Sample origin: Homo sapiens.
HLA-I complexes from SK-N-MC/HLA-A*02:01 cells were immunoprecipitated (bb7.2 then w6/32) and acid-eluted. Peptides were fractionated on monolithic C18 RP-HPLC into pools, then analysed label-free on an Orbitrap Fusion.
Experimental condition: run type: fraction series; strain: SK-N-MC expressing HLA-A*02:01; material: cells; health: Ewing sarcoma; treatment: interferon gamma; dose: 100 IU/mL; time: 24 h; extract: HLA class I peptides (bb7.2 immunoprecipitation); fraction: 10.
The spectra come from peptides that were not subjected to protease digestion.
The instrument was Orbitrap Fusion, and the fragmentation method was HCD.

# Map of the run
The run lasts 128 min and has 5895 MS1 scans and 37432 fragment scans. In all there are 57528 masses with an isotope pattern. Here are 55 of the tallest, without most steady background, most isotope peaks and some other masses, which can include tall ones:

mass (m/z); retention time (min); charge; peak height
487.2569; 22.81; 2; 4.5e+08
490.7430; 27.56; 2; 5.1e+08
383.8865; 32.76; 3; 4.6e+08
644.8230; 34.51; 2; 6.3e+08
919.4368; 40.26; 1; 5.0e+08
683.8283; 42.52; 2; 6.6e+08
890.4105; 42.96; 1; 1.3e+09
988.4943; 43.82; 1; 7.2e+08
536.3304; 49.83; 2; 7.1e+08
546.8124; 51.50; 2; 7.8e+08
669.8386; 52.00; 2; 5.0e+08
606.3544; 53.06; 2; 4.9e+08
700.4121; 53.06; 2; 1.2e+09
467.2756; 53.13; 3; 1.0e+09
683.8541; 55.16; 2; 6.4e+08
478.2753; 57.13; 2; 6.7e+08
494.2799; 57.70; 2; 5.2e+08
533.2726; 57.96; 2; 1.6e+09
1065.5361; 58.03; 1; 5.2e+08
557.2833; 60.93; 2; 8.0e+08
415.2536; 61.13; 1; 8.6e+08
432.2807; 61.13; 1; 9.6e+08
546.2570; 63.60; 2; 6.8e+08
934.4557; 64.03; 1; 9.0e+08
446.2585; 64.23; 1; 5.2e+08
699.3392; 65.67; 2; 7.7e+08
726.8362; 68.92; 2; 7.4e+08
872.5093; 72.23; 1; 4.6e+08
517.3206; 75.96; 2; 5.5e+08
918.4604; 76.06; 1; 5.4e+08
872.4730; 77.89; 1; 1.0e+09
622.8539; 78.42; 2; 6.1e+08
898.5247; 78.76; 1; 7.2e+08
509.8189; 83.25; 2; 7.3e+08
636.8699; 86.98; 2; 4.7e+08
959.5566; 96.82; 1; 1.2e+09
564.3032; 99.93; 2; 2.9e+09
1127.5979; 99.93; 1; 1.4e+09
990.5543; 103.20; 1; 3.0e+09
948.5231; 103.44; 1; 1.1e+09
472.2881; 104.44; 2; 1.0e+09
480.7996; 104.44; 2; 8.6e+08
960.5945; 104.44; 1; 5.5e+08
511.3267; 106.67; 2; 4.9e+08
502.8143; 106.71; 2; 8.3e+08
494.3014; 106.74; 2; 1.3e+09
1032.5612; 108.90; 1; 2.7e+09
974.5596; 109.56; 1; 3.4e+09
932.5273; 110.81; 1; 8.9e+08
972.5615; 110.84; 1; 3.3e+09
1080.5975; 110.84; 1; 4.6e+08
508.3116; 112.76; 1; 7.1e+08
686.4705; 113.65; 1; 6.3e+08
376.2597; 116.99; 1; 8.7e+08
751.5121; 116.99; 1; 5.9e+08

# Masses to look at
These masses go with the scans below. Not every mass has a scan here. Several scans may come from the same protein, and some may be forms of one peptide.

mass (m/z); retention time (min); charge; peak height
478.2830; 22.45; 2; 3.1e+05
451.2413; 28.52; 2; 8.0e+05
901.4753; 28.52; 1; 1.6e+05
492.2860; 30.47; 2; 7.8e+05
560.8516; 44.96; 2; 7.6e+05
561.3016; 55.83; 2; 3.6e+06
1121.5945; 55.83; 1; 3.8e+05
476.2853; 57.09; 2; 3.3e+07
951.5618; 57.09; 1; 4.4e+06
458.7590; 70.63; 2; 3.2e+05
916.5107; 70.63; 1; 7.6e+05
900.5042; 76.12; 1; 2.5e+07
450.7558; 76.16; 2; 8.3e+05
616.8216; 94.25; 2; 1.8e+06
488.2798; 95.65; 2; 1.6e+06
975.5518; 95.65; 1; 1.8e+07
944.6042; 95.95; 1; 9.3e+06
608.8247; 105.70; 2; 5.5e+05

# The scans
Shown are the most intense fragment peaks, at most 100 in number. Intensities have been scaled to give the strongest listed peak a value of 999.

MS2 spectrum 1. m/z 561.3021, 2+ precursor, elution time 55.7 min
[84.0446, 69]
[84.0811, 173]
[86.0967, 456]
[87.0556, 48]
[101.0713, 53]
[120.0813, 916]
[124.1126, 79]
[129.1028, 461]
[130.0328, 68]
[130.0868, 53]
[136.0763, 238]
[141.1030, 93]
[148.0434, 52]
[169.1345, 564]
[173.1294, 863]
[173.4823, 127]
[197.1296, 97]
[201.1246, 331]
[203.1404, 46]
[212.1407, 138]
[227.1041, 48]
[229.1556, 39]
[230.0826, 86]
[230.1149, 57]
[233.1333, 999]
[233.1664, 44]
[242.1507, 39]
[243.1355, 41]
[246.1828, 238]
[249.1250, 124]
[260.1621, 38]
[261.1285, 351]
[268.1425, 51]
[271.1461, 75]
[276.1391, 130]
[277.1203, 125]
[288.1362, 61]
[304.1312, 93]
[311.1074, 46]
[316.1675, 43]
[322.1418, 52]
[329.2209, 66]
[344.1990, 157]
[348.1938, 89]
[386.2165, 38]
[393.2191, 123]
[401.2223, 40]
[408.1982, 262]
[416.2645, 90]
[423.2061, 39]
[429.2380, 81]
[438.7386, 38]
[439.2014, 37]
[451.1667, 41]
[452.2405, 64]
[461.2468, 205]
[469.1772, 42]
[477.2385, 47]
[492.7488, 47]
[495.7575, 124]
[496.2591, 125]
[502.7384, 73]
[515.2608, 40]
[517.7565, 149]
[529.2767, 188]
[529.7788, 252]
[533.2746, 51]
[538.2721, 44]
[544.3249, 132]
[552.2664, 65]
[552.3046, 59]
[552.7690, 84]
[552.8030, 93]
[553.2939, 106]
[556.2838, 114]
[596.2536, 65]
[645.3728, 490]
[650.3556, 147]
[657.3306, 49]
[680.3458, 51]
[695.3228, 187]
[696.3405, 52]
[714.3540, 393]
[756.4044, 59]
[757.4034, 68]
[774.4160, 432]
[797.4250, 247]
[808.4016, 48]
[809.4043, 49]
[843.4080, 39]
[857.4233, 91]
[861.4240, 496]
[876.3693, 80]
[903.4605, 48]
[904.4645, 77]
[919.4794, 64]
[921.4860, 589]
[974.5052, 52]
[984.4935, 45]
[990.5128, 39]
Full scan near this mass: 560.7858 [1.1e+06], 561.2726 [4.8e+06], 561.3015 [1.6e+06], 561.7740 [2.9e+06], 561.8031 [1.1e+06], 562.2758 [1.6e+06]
Rank 1: SLFETQRQL
Match probability: 99%
Peak identities:
260.1621: y2
416.2645: y3
544.3249: y4
645.3728: y5
774.4160: y6
921.4860: y7
461.2468: y7^2+
201.1246: b2
348.1938: b3
477.2385: b4
990.5128: b8
495.7575: b8^2+
242.1507: y2-18
243.1355: y2-17
756.4044: y6-18
904.4645: y7-17
452.2405: y7-18^2+
173.1294: a2
552.3046: p-18^2+
386.2165: internal-TQR
515.2608: internal-ETQR
84.0446: immonium E-18
86.0967: immonium L/I
101.0713: immonium Q
120.0813: immonium F
496.2591: b8^2+ M+1

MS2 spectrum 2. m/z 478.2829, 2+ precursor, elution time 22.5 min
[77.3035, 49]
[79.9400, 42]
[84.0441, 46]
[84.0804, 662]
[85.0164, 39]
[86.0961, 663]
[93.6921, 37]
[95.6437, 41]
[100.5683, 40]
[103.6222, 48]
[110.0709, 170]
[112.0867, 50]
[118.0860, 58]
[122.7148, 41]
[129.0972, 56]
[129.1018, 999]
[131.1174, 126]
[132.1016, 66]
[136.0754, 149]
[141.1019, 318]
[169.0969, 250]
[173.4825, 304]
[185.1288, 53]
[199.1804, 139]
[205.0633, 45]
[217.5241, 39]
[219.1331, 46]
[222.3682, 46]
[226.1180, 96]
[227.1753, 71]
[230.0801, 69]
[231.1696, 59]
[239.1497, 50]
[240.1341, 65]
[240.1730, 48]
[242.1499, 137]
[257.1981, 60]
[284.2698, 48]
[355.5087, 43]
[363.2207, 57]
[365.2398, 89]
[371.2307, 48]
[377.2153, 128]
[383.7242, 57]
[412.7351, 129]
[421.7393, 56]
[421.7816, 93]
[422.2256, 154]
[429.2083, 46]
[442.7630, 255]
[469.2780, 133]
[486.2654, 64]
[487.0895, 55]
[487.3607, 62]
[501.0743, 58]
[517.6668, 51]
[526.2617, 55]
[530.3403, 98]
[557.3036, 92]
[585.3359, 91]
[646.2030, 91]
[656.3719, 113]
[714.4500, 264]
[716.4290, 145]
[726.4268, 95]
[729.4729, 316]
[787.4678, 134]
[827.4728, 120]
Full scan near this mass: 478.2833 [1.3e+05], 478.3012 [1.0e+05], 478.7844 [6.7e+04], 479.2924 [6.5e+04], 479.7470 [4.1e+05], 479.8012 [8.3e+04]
Rank 1: no peptide assigned

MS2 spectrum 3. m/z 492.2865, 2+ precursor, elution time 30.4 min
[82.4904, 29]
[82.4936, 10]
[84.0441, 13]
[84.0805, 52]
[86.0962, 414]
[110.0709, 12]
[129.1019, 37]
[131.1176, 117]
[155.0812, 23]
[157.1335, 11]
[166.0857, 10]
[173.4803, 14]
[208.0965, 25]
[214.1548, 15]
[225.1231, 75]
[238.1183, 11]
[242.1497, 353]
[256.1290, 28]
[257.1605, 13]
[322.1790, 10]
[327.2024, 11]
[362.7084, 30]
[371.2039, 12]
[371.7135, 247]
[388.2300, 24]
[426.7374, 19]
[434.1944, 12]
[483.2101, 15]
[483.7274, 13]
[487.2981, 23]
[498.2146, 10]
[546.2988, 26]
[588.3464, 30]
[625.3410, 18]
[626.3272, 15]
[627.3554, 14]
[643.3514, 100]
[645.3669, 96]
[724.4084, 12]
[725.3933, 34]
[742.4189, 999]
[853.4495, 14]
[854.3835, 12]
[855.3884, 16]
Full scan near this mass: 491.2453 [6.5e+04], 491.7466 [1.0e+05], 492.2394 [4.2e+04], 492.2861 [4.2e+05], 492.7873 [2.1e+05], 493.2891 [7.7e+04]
Rank 1: IQPGTVNRV
Match probability: 99%
Peak identities:
388.2300: y3
487.2981: y4
588.3464: y5
645.3669: y6
742.4189: y7
371.7135: y7^2+
242.1497: b2
257.1605: y2-17
371.2039: y3-17
627.3554: y6-18
724.4084: y7-18
725.3933: y7-17
362.7084: y7-18^2+
853.4495: y8-17
426.7374: y8-18^2+
225.1231: b2-17
322.1790: b3-17
214.1548: a2
155.0812: internal-PG
238.1183: internal-PGT-18
256.1290: internal-PGT
625.3410: internal-PGTVNR
84.0441: immonium Q-17
86.0962: immonium L/I

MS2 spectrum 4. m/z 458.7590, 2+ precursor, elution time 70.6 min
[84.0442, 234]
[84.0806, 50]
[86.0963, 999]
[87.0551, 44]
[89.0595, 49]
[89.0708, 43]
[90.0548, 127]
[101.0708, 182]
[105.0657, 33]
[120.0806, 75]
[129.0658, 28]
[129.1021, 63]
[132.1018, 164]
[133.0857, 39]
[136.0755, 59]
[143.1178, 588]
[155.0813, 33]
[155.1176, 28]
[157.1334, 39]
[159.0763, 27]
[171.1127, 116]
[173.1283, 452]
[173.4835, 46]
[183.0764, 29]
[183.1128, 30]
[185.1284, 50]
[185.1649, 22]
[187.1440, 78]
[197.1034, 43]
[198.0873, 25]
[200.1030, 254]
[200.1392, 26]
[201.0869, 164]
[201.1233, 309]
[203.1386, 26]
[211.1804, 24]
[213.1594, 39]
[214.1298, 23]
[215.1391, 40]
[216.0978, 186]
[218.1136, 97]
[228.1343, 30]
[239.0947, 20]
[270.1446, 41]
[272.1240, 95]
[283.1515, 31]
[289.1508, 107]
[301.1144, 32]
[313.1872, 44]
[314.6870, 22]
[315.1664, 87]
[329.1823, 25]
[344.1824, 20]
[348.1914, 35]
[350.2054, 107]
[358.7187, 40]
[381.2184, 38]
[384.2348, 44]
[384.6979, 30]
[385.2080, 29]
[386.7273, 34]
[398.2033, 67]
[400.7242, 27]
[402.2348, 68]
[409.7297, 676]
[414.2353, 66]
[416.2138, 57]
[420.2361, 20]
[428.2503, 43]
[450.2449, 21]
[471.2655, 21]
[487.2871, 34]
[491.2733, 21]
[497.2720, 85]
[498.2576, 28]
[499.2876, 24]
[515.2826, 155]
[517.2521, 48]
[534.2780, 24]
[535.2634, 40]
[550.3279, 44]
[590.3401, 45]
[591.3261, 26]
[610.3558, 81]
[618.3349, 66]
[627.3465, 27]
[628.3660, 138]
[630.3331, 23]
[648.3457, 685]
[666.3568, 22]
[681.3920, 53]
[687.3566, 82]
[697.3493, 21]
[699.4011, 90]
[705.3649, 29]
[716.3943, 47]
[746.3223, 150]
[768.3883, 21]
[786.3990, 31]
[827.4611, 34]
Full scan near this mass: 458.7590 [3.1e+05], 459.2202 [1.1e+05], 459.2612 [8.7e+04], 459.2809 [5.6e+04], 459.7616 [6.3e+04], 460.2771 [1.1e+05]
Rank 1: SLSQVLAQA
Match probability: 99%
Peak identities:
90.0548: y1
218.1136: y2
289.1508: y3
402.2348: y4
716.3943: y7
201.1233: b2
416.2138: b4
515.2826: b5
628.3660: b6
699.4011: b7
827.4611: b8
200.1030: y2-18
201.0869: y2-17
272.1240: y3-17
385.2080: y4-17
183.1128: b2-18
270.1446: b3-18
398.2033: b4-18
497.2720: b5-18
498.2576: b5-17
610.3558: b6-18
681.3920: b7-18
173.1283: a2
487.2871: a5
450.2449: p-17^2+
313.1872: internal-LAQ
315.1664: internal-SQV
329.1823: internal-LSQ
428.2503: internal-LSQV
84.0442: immonium Q-17
86.0963: immonium L/I
101.0708: immonium Q

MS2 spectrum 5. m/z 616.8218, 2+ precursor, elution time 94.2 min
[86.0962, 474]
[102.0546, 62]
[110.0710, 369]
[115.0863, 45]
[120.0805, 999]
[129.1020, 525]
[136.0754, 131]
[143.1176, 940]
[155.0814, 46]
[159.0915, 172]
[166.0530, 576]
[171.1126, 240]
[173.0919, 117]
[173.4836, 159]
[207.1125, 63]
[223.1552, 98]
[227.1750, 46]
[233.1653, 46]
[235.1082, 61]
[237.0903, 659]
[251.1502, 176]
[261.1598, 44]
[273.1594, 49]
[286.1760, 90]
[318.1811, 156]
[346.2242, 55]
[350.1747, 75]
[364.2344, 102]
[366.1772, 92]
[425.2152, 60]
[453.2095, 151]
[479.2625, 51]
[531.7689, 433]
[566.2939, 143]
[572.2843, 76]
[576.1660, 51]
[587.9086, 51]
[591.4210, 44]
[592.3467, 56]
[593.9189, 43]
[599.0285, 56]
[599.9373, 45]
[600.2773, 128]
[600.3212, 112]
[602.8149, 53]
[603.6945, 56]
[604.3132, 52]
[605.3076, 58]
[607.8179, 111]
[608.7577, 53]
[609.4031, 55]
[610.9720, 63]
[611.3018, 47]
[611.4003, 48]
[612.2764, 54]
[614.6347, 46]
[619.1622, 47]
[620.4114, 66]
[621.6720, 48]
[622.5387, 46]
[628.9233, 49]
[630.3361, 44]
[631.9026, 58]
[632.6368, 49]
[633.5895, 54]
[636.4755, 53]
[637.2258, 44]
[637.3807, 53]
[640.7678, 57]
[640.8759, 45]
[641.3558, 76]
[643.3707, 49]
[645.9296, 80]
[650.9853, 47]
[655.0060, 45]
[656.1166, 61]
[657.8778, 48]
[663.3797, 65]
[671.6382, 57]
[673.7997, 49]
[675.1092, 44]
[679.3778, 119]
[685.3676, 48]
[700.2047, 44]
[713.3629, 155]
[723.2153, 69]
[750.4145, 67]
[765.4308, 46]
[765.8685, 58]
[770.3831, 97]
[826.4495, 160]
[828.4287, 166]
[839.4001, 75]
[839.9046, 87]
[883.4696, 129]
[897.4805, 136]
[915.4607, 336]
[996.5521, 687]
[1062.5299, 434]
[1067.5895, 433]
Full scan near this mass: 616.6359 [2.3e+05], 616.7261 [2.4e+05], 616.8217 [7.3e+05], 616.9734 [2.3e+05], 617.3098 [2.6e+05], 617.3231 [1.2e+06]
Rank 1: GIFSDIHLLAM(ox)
Match probability: 99%
Peak identities:
166.0530: y1
237.0903: y2
350.1747: y3
600.3212: y5
828.4287: y7
915.4607: y8
1062.5299: y9
531.7689: y9^2+
171.1126: b2
318.1811: b3
770.3831: b7
883.4696: b8
996.5521: b9
1067.5895: b10
102.0546: y1-64
173.0919: y2-64
286.1760: y3-64
143.1176: a2
607.8179: p-18^2+
207.1125: internal-FS-28
223.1552: internal-IH-28
227.1750: internal-LL
233.1653: internal-IF-28
235.1082: internal-FS
251.1502: internal-IH
261.1598: internal-IF
364.2344: internal-IHL
366.1772: internal-DIH
453.2095: internal-SDIH
479.2625: internal-DIHL
86.0962: immonium L/I
110.0710: immonium H
120.0805: immonium F

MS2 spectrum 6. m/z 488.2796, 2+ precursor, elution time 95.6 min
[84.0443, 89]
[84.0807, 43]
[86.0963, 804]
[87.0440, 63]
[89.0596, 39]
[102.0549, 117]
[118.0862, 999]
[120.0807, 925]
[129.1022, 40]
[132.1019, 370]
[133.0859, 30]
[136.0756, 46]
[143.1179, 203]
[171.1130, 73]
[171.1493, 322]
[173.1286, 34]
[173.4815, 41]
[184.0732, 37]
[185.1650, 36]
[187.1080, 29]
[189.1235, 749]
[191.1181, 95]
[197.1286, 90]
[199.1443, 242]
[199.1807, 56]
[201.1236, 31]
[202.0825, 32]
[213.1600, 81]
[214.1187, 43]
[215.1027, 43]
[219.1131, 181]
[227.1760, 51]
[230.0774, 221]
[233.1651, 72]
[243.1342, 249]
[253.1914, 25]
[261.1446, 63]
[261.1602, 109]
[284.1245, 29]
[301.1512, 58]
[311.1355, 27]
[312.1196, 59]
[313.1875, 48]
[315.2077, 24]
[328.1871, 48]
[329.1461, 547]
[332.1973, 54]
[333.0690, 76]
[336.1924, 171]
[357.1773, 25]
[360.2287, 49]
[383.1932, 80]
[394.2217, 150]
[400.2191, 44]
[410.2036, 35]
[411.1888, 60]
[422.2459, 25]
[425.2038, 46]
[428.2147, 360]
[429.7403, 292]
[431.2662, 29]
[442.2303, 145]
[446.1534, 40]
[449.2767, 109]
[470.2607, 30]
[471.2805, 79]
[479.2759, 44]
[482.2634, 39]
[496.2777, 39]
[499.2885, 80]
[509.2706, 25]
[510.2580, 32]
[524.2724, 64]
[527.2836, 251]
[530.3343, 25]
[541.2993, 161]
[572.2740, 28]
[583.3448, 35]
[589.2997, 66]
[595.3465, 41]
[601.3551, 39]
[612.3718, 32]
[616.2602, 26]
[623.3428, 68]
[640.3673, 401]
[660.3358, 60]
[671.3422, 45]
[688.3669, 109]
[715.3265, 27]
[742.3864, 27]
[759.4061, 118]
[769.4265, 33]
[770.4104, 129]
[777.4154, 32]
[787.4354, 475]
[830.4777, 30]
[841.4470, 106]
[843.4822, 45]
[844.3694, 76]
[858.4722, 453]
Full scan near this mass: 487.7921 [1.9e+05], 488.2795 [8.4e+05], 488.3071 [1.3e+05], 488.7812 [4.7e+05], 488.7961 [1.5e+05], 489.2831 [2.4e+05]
Rank 1: VVNDVLFAV
Match probability: 99%
Peak identities:
118.0862: y1
189.1235: y2
336.1924: y3
449.2767: y4
777.4154: y7
199.1443: b2
313.1875: b3
428.2147: b4
527.2836: b5
640.3673: b6
787.4354: b7
858.4722: b8
171.1130: y2-18
431.2662: y4-18
759.4061: y7-18
410.2036: b4-18
411.1888: b4-17
509.2706: b5-18
510.2580: b5-17
623.3428: b6-17
769.4265: b7-18
770.4104: b7-17
841.4470: b8-17
171.1493: a2
400.2191: a4
499.2885: a5
612.3718: a6
830.4777: a8
479.2759: p-18^2+
185.1650: internal-VL-28
187.1080: internal-DV-28
191.1181: internal-FA-28
202.0825: internal-ND-28
213.1600: internal-VL
214.1187: internal-VN
215.1027: internal-DV
219.1131: internal-FA
230.0774: internal-ND
233.1651: internal-LF-28
261.1602: internal-LF
328.1871: internal-DVL
329.1461: internal-VND
332.1973: internal-LFA
360.2287: internal-VLF
442.2303: internal-NDVL
86.0963: immonium L/I
120.0807: immonium F

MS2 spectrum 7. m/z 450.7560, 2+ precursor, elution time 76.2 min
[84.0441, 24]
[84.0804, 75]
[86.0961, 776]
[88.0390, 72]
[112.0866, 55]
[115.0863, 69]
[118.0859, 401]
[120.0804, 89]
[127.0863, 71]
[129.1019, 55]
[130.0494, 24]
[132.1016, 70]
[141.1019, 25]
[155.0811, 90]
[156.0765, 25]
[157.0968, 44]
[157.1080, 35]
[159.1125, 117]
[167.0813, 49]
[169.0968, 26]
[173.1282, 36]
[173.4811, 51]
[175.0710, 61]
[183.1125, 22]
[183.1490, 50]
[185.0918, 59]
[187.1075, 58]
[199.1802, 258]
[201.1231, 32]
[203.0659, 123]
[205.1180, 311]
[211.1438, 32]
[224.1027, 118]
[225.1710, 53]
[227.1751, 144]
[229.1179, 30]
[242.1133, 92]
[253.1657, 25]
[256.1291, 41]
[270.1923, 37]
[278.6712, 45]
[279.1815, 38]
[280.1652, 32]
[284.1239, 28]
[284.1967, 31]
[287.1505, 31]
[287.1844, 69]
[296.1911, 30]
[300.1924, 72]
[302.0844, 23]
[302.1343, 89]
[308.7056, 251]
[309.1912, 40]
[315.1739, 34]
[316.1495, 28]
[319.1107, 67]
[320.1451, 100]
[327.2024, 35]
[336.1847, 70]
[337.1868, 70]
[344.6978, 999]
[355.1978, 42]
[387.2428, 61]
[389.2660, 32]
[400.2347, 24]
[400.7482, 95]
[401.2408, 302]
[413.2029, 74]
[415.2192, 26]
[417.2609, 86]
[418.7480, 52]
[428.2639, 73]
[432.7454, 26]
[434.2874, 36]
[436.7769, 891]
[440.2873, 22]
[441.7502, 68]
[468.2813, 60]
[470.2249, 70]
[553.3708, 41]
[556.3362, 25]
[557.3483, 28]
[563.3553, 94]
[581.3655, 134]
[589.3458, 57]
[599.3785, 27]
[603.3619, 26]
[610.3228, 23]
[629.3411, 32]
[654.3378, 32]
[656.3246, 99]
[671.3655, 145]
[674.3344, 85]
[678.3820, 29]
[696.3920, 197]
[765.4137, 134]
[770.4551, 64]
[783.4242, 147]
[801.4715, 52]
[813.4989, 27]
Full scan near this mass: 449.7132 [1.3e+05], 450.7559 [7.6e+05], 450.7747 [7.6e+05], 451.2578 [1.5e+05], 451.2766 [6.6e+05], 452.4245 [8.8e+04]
Rank 1: LLGPSIDSV
Match probability: 98%
Peak identities:
118.0859: y1
205.1180: y2
320.1451: y3
674.3344: y7
227.1751: b2
284.1967: b3
468.2813: b5
581.3655: b6
696.3920: b7
783.4242: b8
187.1075: y2-18
302.1343: y3-18
415.2192: y4-18
656.3246: y7-18
563.3553: b6-18
678.3820: b7-18
765.4137: b8-18
199.1802: a2
440.2873: a5
553.3708: a6
441.7502: p-18^2+
224.1027: internal-GPS-18
242.1133: internal-GPS
316.1495: internal-SID
355.1978: internal-LGPS
413.2029: internal-PSID
86.0961: immonium L/I
88.0390: immonium D

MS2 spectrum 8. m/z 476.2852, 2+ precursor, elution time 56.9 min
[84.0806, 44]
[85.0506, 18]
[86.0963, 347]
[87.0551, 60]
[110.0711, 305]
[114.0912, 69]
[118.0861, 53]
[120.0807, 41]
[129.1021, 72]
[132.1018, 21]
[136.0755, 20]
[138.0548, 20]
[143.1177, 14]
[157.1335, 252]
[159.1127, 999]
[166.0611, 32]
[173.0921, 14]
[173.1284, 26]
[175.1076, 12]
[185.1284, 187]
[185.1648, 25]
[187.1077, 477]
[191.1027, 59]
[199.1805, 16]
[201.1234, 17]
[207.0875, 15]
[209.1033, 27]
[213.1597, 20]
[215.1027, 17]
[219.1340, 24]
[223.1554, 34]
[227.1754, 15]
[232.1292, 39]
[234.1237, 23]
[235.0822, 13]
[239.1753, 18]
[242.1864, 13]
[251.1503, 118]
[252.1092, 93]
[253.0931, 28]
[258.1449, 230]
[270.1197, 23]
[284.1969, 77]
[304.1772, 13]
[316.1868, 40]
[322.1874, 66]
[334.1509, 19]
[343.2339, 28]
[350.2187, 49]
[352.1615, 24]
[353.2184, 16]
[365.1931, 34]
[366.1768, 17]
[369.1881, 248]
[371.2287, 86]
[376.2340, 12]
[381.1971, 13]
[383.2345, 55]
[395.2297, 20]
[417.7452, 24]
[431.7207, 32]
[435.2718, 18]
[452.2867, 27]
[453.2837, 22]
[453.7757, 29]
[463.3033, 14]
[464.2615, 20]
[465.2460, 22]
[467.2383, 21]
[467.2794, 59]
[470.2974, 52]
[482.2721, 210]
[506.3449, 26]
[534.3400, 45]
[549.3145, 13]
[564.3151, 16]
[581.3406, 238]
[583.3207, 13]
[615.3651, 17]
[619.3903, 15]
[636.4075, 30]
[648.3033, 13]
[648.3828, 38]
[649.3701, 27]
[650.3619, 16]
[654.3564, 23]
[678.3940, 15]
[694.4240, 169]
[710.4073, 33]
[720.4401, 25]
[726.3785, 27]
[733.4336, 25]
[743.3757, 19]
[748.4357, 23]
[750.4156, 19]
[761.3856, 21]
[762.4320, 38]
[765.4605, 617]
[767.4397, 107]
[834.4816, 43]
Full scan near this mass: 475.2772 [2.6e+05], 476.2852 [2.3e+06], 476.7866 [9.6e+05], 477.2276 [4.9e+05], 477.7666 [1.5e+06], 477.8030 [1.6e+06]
Rank 1: SVALVIHNV
Match probability: 99%
Peak identities:
118.0861: y1
232.1292: y2
369.1881: y3
482.2721: y4
581.3406: y5
694.4240: y6
765.4605: y7
383.2345: y7^2+
187.1077: b2
258.1449: b3
371.2287: b4
470.2974: b5
720.4401: b7
834.4816: b8
417.7452: b8^2+
215.1027: y2-17
352.1615: y3-17
464.2615: y4-18
465.2460: y4-17
564.3151: y5-17
748.4357: y7-17
353.2184: b4-18
452.2867: b5-18
159.1127: a2
343.2339: a4
467.2794: p-18^2+
185.1648: internal-LV-28
213.1597: internal-LV
223.1554: internal-IH-28
251.1503: internal-IH
252.1092: internal-HN
284.1969: internal-VAL
350.2187: internal-VIH
365.1931: internal-IHN
463.3033: internal-LVIH
86.0963: immonium L/I
87.0551: immonium N
110.0711: immonium H
Likely also present: AILAHLNTV/2 at m/z 476.29, with b2 185.1284, y2 219.1340, y5 583.3207, b6 619.3903, y6 654.3564, b7 733.4336, y7 767.4397

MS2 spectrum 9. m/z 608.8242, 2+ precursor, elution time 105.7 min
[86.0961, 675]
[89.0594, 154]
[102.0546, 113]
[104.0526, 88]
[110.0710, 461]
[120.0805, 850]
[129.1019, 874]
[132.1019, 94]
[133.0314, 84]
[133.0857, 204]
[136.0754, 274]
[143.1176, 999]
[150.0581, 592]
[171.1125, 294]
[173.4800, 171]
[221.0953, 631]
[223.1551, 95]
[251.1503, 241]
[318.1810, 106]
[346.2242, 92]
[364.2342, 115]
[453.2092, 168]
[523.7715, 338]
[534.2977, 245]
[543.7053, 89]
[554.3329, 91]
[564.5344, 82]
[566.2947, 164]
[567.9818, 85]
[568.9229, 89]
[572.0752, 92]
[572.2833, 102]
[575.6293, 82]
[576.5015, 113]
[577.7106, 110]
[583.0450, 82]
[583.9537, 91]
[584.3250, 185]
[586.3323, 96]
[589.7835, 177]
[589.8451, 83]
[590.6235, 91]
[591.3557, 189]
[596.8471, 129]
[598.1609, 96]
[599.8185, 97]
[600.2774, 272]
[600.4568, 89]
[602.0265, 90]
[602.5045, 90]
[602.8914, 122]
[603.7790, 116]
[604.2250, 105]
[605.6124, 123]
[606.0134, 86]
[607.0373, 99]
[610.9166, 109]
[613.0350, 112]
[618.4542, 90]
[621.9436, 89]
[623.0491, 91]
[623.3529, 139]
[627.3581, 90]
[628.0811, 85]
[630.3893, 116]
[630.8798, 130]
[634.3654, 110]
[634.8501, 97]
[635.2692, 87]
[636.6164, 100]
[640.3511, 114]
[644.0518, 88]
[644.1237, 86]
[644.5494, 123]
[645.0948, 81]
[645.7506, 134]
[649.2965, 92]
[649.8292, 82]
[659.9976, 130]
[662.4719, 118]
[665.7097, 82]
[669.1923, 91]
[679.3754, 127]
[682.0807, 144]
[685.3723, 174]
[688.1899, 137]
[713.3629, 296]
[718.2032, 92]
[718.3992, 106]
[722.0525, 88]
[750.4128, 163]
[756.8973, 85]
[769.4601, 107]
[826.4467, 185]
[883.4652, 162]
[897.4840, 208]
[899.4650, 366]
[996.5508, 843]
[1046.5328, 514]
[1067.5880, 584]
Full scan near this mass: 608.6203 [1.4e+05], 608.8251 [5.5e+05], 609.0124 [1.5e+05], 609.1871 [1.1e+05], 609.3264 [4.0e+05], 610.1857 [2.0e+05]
Against scan 5, this peptide measures about 16.00 Da lighter. The peaks in common include that scan's b2, b3, b8, b9 and b10. Moved by the same mass: that scan's y1 to 150.0581, y2 to 221.0953, y5 to 584.3250, y8 to 899.4650, y9 to 1046.5328.
Rank 1: GIFSDIHLLAM
Match probability: 99%
Peak identities:
150.0581: y1
221.0953: y2
584.3250: y5
899.4650: y8
1046.5328: y9
523.7715: y9^2+
171.1125: b2
318.1810: b3
883.4652: b8
996.5508: b9
1067.5880: b10
534.2977: b10^2+
143.1176: a2
599.8185: p-18^2+
223.1551: internal-IH-28
251.1503: internal-IH
364.2342: internal-IHL
453.2092: internal-SDIH
86.0961: immonium L/I
104.0526: immonium M
110.0710: immonium H
120.0805: immonium F

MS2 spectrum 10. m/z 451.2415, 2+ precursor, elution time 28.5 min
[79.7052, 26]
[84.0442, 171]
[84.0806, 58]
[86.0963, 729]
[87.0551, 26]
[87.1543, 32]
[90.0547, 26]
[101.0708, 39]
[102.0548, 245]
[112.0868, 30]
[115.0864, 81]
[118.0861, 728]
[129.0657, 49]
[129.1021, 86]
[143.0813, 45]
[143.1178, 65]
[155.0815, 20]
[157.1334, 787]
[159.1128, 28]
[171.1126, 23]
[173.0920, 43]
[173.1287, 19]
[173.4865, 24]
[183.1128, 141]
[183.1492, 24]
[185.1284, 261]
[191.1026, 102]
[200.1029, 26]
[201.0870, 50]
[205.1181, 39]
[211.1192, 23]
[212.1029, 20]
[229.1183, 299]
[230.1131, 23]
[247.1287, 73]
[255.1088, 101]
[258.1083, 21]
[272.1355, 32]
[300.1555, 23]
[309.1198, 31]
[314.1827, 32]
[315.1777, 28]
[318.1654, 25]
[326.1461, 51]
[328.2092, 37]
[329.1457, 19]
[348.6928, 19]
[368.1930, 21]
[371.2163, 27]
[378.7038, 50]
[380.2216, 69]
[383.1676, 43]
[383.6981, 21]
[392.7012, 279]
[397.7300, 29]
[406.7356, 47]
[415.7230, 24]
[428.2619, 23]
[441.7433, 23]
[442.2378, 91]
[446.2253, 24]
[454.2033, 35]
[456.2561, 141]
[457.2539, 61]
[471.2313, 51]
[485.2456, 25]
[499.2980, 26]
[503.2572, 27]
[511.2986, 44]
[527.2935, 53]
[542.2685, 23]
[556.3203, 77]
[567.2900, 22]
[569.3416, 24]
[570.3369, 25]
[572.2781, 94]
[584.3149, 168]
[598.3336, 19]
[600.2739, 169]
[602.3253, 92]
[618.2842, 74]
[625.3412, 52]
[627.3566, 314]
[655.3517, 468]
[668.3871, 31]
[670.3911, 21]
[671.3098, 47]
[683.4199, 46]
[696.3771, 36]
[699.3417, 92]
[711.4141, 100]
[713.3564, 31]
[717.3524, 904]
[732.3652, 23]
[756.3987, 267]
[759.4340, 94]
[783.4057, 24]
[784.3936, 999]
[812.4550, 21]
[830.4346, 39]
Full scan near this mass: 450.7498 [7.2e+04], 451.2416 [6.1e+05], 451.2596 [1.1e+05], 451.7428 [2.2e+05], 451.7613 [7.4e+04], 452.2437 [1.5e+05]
Rank 1: AIDRAGAEV
Match probability: 99%
Peak identities:
118.0861: y1
247.1287: y2
318.1654: y3
446.2253: y5
602.3253: y6
717.3524: y7
830.4346: y8
415.7230: y8^2+
185.1284: b2
300.1555: b3
456.2561: b4
527.2935: b5
584.3149: b6
655.3517: b7
784.3936: b8
392.7012: b8^2+
229.1183: y2-18
699.3417: y7-18
567.2900: b6-17
383.6981: b8-18^2+
157.1334: a2
428.2619: a4
499.2980: a5
556.3203: a6
627.3566: a7
756.3987: a8
442.2378: p-18^2+
101.0708: internal-AG-28
129.0657: internal-AG
173.0920: internal-AE-28
200.1029: internal-AGA
201.0870: internal-AE
258.1083: internal-GAE
272.1355: internal-DR
329.1457: internal-AGAE
84.0442: immonium E-18
86.0963: immonium L/I
102.0548: immonium E
112.0868: immonium R-17

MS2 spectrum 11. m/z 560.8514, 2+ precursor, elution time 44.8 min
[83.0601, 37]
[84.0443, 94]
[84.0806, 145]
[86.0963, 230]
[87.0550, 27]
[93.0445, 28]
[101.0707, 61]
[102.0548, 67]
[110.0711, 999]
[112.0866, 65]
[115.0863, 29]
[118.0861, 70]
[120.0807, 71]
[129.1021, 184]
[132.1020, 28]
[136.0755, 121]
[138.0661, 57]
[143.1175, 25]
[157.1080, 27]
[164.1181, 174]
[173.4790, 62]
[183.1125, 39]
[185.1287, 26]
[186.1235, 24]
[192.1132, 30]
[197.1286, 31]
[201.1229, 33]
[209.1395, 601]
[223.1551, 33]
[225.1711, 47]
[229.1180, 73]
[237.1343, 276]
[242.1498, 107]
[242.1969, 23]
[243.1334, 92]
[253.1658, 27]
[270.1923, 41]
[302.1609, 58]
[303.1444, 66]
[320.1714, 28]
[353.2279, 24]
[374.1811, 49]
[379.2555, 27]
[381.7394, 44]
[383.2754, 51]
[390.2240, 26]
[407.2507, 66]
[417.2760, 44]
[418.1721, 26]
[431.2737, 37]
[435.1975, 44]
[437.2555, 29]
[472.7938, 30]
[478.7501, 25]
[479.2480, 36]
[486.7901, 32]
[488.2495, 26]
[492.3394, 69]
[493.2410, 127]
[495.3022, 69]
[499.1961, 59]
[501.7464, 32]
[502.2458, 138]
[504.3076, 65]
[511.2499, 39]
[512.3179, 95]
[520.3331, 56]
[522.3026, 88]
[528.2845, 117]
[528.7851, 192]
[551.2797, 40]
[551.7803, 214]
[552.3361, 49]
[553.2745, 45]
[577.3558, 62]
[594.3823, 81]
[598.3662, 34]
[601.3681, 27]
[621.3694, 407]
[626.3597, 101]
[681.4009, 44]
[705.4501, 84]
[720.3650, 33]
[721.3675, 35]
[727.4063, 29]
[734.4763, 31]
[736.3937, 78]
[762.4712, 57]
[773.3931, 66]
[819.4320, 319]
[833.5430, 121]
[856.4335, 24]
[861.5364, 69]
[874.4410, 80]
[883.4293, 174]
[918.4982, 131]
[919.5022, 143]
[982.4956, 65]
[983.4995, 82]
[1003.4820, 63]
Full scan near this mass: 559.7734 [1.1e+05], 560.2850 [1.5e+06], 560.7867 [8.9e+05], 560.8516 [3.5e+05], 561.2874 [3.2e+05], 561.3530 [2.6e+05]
Rank 1: RLHIGKGVQL
Match probability: 99%
Peak identities:
132.1020: y1
601.3681: y6
270.1923: b2
407.2507: b3
520.3331: b4
577.3558: b5
705.4501: b6
353.2279: b6^2+
762.4712: b7
381.7394: b7^2+
861.5364: b8
431.2737: b8^2+
495.3022: b9^2+
242.1498: y2-18
243.1334: y2-17
253.1658: b2-17
390.2240: b3-17
486.7901: b9-17^2+
242.1969: a2
379.2555: a3
492.3394: a4
734.4763: a7
833.5430: a8
552.3361: p-17^2+
84.0443: immonium Q-17
84.0806: immonium K-17
86.0963: immonium L/I
101.0707: immonium Q
110.0711: immonium H
112.0866: immonium R-17
Likely also present: RLLENM(ox)TEV/2 at m/z 560.79, with y1 118.0861, b3 383.2754, b4 512.3179, b5 626.3597, b6 773.3931, b7 874.4410, b8 1003.4820

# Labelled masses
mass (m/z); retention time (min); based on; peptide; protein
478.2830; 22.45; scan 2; unknown; -
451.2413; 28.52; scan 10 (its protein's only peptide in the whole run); AIDRAGAEV; AIFM1 (rests on one peptide)
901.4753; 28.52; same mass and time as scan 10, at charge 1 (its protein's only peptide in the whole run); AIDRAGAEV; AIFM1 (rests on one peptide)
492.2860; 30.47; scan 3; IQPGTVNRV; GATAD2B
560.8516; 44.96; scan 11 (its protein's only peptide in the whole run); RLHIGKGVQL; SMAD4 (rests on one peptide)
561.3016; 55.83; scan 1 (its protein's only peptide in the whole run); SLFETQRQL; ZNF394 (rests on one peptide)
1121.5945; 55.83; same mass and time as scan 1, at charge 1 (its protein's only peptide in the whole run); SLFETQRQL; ZNF394 (rests on one peptide)
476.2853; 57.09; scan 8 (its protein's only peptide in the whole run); SVALVIHNV; BTN2A2 (rests on one peptide)
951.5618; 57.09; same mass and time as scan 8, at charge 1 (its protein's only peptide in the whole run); SVALVIHNV; BTN2A2 (rests on one peptide)
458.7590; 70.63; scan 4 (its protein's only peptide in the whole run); SLSQVLAQA; ZNF236 (rests on one peptide)
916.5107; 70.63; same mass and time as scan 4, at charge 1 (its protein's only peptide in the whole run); SLSQVLAQA; ZNF236 (rests on one peptide)
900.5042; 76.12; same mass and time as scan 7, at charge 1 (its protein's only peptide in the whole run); LLGPSIDSV; POLR3E (rests on one peptide)
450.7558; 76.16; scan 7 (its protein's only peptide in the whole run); LLGPSIDSV; POLR3E (rests on one peptide)
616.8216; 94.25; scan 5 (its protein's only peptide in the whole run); GIFSDIHLLAM(ox); RIMOC1 (rests on one peptide)
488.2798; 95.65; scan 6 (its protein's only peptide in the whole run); VVNDVLFAV; GSKIP (rests on one peptide)
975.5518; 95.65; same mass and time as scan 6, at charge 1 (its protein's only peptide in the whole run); VVNDVLFAV; GSKIP (rests on one peptide)
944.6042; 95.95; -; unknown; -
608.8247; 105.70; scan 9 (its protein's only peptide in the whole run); GIFSDIHLLAM; RIMOC1 (rests on one peptide)